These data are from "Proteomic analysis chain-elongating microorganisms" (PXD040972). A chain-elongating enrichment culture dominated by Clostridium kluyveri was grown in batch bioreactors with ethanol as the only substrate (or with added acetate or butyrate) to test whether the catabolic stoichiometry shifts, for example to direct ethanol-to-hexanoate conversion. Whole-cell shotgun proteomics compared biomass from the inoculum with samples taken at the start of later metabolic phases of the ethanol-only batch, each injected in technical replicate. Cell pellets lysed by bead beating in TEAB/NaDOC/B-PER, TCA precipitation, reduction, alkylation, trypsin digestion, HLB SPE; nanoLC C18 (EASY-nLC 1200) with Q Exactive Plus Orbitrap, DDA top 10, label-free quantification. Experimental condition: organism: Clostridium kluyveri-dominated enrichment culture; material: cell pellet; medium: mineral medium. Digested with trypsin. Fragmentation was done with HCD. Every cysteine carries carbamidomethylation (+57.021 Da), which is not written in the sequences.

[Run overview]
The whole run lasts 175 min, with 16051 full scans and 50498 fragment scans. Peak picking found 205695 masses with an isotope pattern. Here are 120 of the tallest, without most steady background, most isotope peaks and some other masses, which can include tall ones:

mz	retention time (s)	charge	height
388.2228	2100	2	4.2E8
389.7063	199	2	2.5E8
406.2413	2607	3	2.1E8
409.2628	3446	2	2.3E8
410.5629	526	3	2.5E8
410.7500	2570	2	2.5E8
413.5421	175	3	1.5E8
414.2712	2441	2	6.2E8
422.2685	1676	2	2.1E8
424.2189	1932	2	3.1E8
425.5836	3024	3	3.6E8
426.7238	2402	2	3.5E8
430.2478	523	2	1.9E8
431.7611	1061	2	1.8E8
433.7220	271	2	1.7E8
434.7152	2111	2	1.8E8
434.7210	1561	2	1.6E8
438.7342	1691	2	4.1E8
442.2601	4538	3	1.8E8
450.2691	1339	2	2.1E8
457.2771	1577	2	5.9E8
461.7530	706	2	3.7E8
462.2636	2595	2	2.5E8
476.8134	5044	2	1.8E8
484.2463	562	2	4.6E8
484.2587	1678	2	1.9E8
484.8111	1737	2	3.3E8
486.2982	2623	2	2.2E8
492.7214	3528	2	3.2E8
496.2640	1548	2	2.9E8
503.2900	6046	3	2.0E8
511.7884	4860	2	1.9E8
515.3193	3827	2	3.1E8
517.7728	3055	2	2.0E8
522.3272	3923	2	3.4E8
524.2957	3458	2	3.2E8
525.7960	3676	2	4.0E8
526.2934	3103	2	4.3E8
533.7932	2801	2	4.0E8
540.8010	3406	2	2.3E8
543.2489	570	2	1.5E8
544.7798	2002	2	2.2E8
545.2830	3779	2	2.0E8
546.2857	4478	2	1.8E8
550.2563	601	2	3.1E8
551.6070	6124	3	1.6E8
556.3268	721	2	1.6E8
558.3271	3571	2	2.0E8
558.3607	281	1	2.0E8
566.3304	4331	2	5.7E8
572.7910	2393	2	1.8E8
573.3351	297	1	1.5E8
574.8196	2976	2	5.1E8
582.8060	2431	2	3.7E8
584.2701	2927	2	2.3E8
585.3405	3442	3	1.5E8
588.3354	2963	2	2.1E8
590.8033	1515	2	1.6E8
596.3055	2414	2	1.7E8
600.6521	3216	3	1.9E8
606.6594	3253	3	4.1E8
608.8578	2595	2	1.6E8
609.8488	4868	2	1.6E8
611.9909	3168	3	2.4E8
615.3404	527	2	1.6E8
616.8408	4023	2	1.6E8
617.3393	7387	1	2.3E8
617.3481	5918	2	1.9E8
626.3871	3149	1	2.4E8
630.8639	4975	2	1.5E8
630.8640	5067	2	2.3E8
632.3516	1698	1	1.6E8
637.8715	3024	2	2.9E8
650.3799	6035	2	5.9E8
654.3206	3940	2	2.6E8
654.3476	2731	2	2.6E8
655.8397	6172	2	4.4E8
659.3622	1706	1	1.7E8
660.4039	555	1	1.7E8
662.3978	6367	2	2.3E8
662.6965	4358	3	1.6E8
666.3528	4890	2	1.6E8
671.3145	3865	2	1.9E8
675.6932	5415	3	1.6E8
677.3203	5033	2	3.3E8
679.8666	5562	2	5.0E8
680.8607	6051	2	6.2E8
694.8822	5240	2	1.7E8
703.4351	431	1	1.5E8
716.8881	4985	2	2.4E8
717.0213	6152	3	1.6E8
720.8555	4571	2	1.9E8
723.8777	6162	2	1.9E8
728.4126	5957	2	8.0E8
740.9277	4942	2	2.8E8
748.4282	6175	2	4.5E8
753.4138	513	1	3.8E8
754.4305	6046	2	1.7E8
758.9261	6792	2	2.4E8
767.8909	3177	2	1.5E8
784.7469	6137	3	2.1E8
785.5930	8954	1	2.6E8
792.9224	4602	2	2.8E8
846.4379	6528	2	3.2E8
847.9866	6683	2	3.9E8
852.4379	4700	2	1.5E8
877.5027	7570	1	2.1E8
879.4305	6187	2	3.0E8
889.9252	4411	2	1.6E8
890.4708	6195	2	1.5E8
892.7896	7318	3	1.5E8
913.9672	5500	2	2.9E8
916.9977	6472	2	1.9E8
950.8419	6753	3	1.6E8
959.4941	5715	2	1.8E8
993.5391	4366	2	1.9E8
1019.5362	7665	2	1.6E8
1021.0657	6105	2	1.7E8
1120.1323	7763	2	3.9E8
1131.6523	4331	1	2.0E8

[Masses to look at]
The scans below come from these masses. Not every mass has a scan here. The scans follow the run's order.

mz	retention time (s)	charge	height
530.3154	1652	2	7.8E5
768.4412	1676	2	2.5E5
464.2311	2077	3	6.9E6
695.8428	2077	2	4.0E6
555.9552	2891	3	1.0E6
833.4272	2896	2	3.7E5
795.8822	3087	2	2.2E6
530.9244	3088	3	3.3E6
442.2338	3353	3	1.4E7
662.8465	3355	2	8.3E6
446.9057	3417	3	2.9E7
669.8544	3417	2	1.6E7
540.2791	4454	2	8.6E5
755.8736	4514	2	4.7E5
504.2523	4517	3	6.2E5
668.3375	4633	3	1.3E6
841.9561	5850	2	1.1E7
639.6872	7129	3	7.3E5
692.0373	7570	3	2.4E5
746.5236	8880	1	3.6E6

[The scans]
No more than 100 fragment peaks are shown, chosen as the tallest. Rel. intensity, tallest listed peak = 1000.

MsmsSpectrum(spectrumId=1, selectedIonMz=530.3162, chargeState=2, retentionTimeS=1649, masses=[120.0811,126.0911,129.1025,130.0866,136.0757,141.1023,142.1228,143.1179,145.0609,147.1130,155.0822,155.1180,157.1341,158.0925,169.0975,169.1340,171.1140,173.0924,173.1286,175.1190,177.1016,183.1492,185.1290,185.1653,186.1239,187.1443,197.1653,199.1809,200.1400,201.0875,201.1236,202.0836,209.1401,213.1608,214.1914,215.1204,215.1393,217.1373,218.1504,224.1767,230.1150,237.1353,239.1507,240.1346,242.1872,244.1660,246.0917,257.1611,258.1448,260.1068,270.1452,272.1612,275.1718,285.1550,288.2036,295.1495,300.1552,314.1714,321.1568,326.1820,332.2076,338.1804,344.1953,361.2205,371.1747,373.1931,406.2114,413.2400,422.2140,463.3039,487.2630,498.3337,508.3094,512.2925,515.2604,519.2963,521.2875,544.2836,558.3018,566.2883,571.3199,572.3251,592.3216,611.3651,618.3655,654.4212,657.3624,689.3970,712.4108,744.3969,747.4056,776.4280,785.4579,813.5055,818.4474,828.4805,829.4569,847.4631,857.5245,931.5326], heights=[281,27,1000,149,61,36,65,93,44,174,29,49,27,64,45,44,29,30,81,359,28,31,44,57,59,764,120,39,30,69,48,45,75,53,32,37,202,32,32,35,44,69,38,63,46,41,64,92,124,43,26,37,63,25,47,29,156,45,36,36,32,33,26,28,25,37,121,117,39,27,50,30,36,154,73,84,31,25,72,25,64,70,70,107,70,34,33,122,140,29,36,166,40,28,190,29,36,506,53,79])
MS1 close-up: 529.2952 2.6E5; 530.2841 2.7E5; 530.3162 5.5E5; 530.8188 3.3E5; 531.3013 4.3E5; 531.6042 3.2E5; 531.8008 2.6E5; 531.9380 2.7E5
Plausible peptides:
1. KIAEVLMQK [0.90]
Fragment assignments: y1-H2O = 129.10; y1-NH3 = 130.09; y1 = 147.11; a2 = 214.19; b2-H2O = 224.18; b2 = 242.19; y2-H2O = 257.16; y2-NH3 = 258.14; y2 = 275.17; y3 = 406.21; y4 = 519.30; y5 = 618.37; b6 = 654.42; y6 = 747.41; b7 = 785.46; y7 = 818.45; y8 = 931.53

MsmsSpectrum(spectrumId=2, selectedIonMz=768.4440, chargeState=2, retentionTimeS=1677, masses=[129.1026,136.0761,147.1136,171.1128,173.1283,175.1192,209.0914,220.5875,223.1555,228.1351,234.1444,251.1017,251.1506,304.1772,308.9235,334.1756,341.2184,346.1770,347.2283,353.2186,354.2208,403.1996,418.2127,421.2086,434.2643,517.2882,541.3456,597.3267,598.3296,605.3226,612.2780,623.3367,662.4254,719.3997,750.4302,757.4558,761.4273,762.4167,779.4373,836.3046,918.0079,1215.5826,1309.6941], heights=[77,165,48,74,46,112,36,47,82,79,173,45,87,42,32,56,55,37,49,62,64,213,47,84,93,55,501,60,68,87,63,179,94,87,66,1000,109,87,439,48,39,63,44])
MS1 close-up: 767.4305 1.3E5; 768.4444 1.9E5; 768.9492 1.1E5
Plausible peptides: unknown

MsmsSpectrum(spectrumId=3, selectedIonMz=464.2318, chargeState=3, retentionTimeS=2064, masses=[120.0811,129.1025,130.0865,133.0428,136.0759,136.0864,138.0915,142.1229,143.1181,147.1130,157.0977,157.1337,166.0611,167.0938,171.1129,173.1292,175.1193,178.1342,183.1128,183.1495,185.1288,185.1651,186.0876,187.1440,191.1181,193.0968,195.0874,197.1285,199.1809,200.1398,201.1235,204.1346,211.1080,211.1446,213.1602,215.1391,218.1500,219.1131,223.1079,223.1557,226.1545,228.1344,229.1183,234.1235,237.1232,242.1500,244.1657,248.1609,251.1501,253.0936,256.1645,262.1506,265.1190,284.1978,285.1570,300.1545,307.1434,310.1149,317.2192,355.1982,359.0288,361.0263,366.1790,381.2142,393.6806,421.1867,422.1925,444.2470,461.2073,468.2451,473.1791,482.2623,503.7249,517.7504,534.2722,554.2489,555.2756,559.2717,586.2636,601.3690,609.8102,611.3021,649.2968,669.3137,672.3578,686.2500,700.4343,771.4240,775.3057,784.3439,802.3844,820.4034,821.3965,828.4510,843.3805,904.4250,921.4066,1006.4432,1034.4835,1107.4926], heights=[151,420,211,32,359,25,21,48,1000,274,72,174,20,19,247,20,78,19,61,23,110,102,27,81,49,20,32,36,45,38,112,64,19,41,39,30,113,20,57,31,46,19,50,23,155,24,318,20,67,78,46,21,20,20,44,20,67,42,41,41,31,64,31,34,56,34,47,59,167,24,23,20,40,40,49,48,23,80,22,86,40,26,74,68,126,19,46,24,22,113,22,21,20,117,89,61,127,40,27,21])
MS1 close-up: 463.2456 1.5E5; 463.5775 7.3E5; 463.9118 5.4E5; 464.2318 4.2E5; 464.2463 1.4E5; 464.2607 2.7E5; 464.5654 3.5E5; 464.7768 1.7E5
Plausible peptides:
1. AVITYGHDLNCK [0.99]
Fragment assignments: y1-H2O = 129.10; y1-NH3 = 130.09; Imm-C(cam) = 133.04; Imm-Y = 136.08; a2 = 143.12; y1 = 147.11; b2 = 171.11; b3 = 284.20; y2 = 307.14; internal-GHD = 310.11; internal-HDL = 366.18; y6++ = 393.68; y3 = 421.19; y7++ = 422.19; internal-YGHD = 473.18; y8++ = 503.72; y4 = 534.27; y9++ = 554.25; y5 = 649.30; y7 = 843.38; y8 = 1006.44; y9 = 1107.49

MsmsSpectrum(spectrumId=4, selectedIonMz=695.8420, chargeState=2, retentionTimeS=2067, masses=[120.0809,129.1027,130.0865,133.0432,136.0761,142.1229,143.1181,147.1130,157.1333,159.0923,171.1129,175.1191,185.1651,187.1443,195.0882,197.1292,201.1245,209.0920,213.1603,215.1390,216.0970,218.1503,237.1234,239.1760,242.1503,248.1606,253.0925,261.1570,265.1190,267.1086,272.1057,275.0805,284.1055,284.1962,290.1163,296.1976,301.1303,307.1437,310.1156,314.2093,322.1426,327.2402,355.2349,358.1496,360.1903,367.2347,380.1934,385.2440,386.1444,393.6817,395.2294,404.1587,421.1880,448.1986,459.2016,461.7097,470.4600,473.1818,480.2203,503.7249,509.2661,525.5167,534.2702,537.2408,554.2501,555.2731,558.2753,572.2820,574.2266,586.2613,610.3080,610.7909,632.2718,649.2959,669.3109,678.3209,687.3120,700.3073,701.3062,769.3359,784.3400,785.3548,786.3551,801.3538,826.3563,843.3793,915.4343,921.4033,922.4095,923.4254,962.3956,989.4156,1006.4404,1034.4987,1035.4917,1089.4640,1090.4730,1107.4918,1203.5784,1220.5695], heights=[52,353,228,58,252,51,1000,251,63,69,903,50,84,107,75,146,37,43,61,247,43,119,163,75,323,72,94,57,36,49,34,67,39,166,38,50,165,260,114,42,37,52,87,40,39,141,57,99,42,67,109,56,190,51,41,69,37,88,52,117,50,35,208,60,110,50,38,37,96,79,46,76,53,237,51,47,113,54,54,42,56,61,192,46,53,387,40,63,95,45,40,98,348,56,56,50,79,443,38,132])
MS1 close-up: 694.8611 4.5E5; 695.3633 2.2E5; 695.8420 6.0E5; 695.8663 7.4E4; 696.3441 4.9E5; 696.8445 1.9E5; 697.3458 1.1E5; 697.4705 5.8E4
Same neutral mass as scan 3, at another charge and at about the same time. The peaks in common include scan 3's y4, y5, y6++, y7, y8, y8++, y9 and y9++.
Plausible peptides:
1. AVITYGHDLNCK [0.99]
Fragment assignments: y1-H2O = 129.10; y1-NH3 = 130.09; Imm-C(cam) = 133.04; Imm-Y = 136.08; a2 = 143.12; y1 = 147.11; b2 = 171.11; internal-VI-CO = 185.17; internal-IT-CO = 187.14; internal-GH = 195.09; internal-IT-H2O = 197.13; internal-VI = 213.16; internal-IT = 215.14; internal-TY-CO = 237.12; internal-HD = 253.09; internal-TY = 265.12; internal-NC = 275.08; b3 = 284.20; y2-NH3 = 290.12; internal-VIT-H2O = 296.20; y2 = 307.14; internal-GHD = 310.12; internal-VIT = 314.21; internal-TYG = 322.14; internal-YGH = 358.15; b4-H2O = 367.23; b4 = 385.24; y6++ = 393.68; y3-NH3 = 404.16; y3 = 421.19; internal-TYGH = 459.20; internal-YGHD = 473.18; internal-HDLN = 480.22; y8++ = 503.72; y4 = 534.27; y9++ = 554.25; y10++ = 610.79; y5-NH3 = 632.27; y5 = 649.30; y6-NH3 = 769.34; y6 = 786.36; y7-NH3 = 826.36; y7 = 843.38; y8-NH3 = 989.42; y8 = 1006.44; y9-NH3 = 1090.47; y9 = 1107.49; y10 = 1220.57

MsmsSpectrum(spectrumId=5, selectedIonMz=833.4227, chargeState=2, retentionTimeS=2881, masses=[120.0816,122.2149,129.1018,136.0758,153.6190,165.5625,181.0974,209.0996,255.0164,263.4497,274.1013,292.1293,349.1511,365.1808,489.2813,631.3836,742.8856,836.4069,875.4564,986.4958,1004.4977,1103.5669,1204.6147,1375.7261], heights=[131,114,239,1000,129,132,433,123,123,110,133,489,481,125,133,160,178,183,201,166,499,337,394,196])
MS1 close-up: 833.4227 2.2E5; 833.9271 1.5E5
Plausible peptides:
1. YQGLTVEEDTNLRK [0.99]
Fragment assignments: y1-H2O = 129.10; Imm-Y = 136.08; b2 = 292.13; b3 = 349.15; y5 = 631.38; y13-H2O++ = 742.89; y7 = 875.46; y8-H2O = 986.50; y8 = 1004.50; y9 = 1103.57; y10 = 1204.61

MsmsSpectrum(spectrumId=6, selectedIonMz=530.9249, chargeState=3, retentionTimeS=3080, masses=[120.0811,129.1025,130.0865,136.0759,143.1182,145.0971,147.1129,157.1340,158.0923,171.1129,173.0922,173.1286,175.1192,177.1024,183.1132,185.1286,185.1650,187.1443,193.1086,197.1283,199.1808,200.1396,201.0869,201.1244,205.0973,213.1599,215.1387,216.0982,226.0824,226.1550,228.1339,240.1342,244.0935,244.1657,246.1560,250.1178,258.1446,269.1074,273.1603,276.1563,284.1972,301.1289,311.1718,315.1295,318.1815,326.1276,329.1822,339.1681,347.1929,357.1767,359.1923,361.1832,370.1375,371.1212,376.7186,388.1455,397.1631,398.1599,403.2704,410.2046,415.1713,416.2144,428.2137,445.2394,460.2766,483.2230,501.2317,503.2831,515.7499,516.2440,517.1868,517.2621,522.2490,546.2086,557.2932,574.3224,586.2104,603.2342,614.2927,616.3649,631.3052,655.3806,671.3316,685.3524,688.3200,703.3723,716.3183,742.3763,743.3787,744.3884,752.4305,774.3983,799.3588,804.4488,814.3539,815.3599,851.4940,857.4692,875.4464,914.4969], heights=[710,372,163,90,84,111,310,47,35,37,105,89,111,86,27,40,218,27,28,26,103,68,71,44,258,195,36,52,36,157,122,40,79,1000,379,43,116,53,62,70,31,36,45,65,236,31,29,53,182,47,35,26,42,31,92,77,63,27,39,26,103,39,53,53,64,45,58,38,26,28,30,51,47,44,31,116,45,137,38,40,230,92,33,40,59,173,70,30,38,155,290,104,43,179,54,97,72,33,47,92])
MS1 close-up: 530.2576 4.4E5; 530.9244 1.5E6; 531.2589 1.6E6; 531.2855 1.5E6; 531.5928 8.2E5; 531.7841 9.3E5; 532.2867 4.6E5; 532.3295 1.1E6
Plausible peptides:
1. NYHMGITAENIAEK [0.99]
Fragment assignments: y1-H2O = 129.10; y1-NH3 = 130.09; Imm-Y = 136.08; y1 = 147.11; a2 = 250.12; y2-H2O = 258.14; y2 = 276.16; internal-AEN = 315.13; internal-HMG = 326.13; y3-H2O = 329.18; internal-ENI-H2O = 339.17; y3 = 347.19; internal-ENI = 357.18; b3-H2O = 397.16; b3 = 415.17; internal-AENI = 428.21; y4 = 460.28; b4 = 546.21; y5-NH3 = 557.29; y5 = 574.32; b5-NH3 = 586.21; b5 = 603.23; y6-H2O = 685.35; a6 = 688.32; b6 = 716.32; y7 = 774.40; b7-H2O = 799.36; y8 = 875.45

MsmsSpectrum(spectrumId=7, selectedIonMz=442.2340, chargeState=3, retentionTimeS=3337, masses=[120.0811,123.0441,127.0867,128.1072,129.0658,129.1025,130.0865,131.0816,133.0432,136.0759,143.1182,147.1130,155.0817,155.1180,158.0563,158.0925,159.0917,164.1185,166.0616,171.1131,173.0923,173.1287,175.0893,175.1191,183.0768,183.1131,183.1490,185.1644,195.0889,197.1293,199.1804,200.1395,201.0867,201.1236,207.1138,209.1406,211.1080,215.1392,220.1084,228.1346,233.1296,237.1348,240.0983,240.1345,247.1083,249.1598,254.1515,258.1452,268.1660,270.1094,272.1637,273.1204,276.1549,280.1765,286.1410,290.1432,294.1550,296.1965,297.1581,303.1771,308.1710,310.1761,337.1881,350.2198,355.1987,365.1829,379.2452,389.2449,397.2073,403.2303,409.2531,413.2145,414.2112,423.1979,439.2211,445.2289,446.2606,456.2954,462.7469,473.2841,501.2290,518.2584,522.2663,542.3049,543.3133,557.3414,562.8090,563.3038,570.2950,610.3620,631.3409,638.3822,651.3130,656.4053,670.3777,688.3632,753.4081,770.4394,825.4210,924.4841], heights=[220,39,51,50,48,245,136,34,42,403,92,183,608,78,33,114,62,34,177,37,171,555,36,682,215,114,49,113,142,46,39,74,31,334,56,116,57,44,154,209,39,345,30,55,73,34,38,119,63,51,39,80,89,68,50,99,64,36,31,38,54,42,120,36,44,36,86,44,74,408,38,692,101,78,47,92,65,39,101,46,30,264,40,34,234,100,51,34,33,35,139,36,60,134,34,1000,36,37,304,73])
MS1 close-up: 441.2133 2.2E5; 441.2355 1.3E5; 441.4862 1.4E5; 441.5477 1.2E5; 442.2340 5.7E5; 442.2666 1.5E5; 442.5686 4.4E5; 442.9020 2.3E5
Plausible peptides:
1. EASLVHGIDLDR [0.99]
Fragment assignments: y1-NH3 = 158.09; a2 = 173.09; y1 = 175.12; b2-H2O = 183.08; b2 = 201.09; b3-H2O = 270.11; y2-NH3 = 273.12; internal-GID = 286.14; y2 = 290.14; internal-VHG = 294.16; internal-HGI = 308.17; internal-LVH = 350.22; y3 = 403.23; y7++ = 413.21; internal-HGID = 423.20; y8++ = 462.75; y4-NH3 = 501.23; y4 = 518.26; y10++ = 562.81; y5 = 631.34; y6 = 688.36; y7 = 825.42; y8 = 924.48

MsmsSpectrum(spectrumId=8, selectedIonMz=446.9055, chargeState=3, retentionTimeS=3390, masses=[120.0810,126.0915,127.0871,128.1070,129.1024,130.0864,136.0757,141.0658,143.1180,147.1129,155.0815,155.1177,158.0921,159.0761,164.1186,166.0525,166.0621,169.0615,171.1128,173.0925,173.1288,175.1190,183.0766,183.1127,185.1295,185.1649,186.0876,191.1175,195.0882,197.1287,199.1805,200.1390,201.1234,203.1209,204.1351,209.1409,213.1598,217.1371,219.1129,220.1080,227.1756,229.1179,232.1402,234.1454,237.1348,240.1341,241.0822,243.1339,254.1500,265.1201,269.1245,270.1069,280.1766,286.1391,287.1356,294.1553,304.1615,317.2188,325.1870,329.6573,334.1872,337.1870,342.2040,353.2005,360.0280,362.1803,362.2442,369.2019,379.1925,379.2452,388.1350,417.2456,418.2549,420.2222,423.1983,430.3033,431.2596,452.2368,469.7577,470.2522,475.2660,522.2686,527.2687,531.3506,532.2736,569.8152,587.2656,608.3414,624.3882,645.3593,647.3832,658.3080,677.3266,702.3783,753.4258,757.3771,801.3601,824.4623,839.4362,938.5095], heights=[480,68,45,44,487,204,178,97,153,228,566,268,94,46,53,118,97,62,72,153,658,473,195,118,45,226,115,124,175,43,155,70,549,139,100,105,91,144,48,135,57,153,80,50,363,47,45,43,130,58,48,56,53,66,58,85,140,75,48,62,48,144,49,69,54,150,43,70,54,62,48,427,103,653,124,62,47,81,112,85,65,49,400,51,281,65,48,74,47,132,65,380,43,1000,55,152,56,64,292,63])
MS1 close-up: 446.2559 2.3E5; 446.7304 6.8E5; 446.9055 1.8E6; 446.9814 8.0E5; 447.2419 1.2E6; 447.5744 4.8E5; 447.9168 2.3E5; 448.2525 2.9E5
Plausible peptides: no confident match

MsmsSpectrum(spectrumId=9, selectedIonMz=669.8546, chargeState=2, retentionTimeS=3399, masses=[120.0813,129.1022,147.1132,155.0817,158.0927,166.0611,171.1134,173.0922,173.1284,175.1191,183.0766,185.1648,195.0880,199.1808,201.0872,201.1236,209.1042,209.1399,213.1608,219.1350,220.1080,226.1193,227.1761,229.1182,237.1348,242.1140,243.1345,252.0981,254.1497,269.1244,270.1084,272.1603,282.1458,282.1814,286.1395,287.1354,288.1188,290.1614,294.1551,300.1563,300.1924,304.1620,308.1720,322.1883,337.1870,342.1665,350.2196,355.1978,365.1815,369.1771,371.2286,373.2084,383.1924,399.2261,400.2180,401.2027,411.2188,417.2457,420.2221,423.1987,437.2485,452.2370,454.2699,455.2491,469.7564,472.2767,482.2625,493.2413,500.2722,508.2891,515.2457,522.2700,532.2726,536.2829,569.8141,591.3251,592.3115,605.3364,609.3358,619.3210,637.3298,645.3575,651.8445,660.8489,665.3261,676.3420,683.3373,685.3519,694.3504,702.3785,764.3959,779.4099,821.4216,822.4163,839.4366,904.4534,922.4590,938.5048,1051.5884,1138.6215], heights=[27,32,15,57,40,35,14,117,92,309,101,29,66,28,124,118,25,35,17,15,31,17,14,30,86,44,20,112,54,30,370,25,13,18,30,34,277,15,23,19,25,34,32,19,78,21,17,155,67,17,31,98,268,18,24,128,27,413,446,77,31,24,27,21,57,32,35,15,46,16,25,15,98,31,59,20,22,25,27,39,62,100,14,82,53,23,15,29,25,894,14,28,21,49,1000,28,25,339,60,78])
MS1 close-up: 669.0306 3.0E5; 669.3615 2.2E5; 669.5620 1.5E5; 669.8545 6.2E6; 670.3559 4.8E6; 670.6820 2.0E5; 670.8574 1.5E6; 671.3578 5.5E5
Plausible peptides: none found

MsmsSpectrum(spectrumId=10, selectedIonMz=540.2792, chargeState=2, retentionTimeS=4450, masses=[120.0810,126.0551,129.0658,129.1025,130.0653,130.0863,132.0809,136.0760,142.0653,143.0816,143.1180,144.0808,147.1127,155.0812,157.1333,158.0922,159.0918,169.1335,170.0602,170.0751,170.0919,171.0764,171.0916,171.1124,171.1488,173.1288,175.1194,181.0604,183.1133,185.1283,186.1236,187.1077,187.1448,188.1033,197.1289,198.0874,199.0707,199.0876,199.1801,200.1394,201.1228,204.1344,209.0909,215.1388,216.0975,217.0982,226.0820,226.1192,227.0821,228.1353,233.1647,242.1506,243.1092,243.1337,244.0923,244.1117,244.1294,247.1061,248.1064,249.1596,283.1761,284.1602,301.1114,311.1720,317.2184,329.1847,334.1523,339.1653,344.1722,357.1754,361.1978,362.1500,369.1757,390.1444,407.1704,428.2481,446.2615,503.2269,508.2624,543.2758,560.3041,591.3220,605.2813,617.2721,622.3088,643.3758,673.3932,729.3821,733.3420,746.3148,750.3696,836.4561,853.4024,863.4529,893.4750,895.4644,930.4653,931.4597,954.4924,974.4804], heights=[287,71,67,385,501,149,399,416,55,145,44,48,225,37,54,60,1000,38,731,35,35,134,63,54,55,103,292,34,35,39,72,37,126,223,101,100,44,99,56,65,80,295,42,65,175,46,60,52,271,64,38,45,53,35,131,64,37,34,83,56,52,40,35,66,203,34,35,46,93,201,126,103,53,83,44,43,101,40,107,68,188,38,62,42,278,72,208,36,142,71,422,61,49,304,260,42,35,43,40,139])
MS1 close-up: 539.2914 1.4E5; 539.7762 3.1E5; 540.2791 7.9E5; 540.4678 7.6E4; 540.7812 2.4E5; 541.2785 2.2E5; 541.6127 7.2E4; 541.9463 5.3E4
Plausible peptides:
1. WGYINELGK [0.99]
Fragment assignments: y1-H2O = 129.10; y1-NH3 = 130.09; Imm-Y = 136.08; y1 = 147.11; Imm-W = 159.09; y2-H2O = 186.12; y2-NH3 = 187.11; y2 = 204.13; b2 = 244.11; y3 = 317.22; internal-INE-H2O = 339.17; internal-INE = 357.18; b3 = 407.17; y4-H2O = 428.25; y4 = 446.26; y5-NH3 = 543.28; y5 = 560.30; b5-NH3 = 617.27; y6 = 673.39; b6-NH3 = 746.31; y7 = 836.46; y8 = 893.48

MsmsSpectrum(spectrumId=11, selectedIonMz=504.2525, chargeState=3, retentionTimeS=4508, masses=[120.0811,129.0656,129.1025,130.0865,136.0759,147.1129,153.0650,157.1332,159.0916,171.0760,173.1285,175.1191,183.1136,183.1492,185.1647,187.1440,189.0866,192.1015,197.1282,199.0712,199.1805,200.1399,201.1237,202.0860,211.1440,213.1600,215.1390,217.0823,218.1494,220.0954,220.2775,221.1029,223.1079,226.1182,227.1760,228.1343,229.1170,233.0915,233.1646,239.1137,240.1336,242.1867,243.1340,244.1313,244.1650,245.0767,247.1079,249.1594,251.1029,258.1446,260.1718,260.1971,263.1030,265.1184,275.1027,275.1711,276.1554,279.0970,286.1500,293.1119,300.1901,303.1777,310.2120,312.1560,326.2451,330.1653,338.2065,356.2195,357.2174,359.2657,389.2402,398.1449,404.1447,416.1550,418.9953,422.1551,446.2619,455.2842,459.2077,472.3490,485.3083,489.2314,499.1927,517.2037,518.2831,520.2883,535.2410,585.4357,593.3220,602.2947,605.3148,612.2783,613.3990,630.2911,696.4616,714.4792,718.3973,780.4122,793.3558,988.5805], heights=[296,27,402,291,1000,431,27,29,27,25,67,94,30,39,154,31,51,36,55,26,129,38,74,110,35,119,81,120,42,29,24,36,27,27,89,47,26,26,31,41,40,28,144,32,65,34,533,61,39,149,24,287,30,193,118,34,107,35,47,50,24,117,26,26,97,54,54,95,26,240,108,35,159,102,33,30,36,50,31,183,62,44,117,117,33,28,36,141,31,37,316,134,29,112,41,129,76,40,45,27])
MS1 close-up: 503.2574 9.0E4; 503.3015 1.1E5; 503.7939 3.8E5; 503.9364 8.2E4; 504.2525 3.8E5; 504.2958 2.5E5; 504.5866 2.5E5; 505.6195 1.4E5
Plausible peptides:
1. DYHTLYISEIEK [0.99]
Fragment assignments: y1-H2O = 129.10; y1-NH3 = 130.09; Imm-Y = 136.08; y1 = 147.11; a2 = 251.10; y2-H2O = 258.14; y2 = 276.16; b2 = 279.10; internal-ISE-H2O = 312.16; internal-ISE = 330.17; y3 = 389.24; b3-H2O = 398.14; b3 = 416.16; internal-SEIE = 459.21; b4-H2O = 499.19; b4 = 517.20; y4 = 518.28; a5 = 602.29; y5 = 605.31; b5-H2O = 612.28; b5 = 630.29; y6 = 718.40; b6 = 793.36

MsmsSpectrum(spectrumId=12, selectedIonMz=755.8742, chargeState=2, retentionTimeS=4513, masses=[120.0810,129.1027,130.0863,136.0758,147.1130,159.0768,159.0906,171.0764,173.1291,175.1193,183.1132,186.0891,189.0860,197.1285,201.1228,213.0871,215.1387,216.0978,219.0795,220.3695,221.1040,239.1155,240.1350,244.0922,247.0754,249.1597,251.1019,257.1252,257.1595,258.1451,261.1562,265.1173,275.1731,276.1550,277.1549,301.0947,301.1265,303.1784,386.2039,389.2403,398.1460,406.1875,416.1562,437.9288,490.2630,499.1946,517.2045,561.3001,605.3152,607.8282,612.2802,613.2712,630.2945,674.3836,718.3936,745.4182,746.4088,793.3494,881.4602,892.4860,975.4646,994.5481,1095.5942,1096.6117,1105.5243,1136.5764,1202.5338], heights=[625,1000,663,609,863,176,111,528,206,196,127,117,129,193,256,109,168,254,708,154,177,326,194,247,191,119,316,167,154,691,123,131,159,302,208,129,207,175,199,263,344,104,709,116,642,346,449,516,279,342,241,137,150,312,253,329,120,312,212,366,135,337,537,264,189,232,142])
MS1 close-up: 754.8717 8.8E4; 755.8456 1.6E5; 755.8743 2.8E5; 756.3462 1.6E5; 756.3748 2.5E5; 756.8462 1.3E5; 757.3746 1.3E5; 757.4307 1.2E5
Same neutral mass as scan 11, at another charge and at about the same time. Recurring here: scan 11's b4, b5, b6, y1, y2, y3, y5 and y6.
Plausible peptides:
1. DYHTLYISEIEK [0.99]
Fragment assignments: y1-H2O = 129.10; y1-NH3 = 130.09; Imm-Y = 136.08; y1 = 147.11; internal-IS-CO = 173.13; internal-IS-H2O = 183.11; internal-TL-H2O = 197.13; internal-IS = 201.12; internal-TL = 215.14; internal-HT-H2O = 221.10; internal-HT = 239.12; internal-LY-CO = 249.16; a2 = 251.10; y2-H2O = 258.15; y2 = 276.16; internal-LY = 277.15; y3 = 389.24; b3-H2O = 398.15; b3 = 416.16; b4-H2O = 499.19; b4 = 517.20; y5 = 605.32; y10-H2O++ = 607.83; b5-H2O = 612.28; b5 = 630.29; y6 = 718.39; b6 = 793.35; y7 = 881.46; b8-H2O = 975.46; y8 = 994.55; y9 = 1095.59

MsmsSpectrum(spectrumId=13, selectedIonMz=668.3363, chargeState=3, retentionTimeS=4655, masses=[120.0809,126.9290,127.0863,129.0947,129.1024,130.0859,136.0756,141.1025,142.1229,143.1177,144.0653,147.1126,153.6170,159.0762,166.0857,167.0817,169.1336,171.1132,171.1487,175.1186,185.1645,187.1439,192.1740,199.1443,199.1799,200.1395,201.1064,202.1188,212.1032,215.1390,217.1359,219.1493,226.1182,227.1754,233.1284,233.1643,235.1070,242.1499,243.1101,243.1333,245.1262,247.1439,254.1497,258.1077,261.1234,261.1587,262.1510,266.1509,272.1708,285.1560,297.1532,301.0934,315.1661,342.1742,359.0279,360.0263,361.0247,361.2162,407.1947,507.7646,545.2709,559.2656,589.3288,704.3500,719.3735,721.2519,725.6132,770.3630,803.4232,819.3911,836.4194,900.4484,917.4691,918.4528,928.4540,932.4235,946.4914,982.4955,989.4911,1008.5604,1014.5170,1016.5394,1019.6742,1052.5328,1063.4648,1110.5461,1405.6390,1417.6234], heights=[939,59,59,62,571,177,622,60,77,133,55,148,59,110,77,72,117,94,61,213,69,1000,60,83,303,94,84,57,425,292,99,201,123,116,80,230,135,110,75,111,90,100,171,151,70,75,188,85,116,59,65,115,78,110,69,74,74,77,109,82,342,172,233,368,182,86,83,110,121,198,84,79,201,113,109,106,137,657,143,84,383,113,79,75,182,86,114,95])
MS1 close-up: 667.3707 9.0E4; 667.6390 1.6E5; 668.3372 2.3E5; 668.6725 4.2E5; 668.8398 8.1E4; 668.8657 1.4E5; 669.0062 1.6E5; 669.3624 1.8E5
Plausible peptides: unassigned

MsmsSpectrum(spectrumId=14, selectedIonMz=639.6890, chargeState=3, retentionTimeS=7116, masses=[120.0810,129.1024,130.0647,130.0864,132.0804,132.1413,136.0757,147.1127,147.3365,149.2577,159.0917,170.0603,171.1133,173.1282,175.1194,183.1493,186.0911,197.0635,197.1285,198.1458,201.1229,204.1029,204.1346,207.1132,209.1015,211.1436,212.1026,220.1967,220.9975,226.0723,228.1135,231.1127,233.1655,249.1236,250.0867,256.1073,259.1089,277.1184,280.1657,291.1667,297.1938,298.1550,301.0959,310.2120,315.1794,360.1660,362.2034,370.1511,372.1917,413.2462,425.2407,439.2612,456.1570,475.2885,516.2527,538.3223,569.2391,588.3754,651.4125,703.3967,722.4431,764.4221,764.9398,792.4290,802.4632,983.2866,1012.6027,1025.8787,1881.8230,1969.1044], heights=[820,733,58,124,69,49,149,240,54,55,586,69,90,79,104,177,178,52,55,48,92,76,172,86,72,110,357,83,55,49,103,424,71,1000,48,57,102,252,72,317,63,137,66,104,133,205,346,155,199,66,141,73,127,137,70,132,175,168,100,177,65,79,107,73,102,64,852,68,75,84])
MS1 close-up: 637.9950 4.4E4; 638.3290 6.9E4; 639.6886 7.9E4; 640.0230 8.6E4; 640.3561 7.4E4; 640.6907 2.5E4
Plausible peptides:
1. EFLGGSWKPLVDLIASGK [0.99]
Fragment assignments: Imm-F = 120.08; y1-H2O = 129.10; y1-NH3 = 130.09; y1 = 147.11; Imm-W = 159.09; internal-LG = 171.11; internal-PL-CO = 183.15; y2 = 204.13; internal-PL = 211.14; a2 = 249.12; b2-H2O = 259.11; b2 = 277.12; y3 = 291.17; internal-PLV = 310.21; internal-WK = 315.18; y4 = 362.20; b3-H2O = 372.19; internal-PLVD = 425.24; y5 = 475.29; internal-PLVDL = 538.32; y6 = 588.38; y7 = 703.40; y15++ = 764.42; y8 = 802.46; y10 = 1012.60

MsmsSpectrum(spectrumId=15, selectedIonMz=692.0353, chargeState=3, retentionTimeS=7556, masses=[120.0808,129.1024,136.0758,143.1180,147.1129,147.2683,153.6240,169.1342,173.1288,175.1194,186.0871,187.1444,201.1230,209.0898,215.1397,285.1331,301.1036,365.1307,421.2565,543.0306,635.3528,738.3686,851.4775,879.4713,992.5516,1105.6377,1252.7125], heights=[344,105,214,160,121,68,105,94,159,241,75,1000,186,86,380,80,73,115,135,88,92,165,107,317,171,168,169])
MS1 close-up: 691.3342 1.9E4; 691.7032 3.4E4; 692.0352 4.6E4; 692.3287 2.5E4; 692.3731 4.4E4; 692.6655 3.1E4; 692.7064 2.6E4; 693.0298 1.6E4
Plausible peptides:
1. TLEPGWHFIIPFVDFVR at M+1 [0.99]
Fragment assignments: Imm-F = 120.08; y1 = 175.12; a2 = 187.14; b2 = 215.14; internal-HF = 285.13; y3 = 421.26; y5 = 635.35; internal-PGWHFI = 738.37; y7 = 879.47; y8 = 992.55; y9 = 1105.64; y10 = 1252.71

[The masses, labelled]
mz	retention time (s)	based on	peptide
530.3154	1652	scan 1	KIAEVLMQK
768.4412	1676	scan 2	not assigned
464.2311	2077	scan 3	AVITYGHDLNCK
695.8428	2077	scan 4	AVITYGHDLNCK
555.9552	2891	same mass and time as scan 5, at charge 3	YQGLTVEEDTNLRK
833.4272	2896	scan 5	YQGLTVEEDTNLRK
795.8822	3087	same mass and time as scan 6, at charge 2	NYHMGITAENIAEK
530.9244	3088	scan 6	NYHMGITAENIAEK
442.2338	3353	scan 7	EASLVHGIDLDR
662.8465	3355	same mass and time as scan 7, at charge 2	EASLVHGIDLDR
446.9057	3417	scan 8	not assigned
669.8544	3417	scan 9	not assigned
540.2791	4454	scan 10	WGYINELGK
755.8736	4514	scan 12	DYHTLYISEIEK
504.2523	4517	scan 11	DYHTLYISEIEK
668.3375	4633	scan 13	not assigned
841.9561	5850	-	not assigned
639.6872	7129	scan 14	EFLGGSWKPLVDLIASGK
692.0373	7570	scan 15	TLEPGWHFIIPFVDFVR at M+1
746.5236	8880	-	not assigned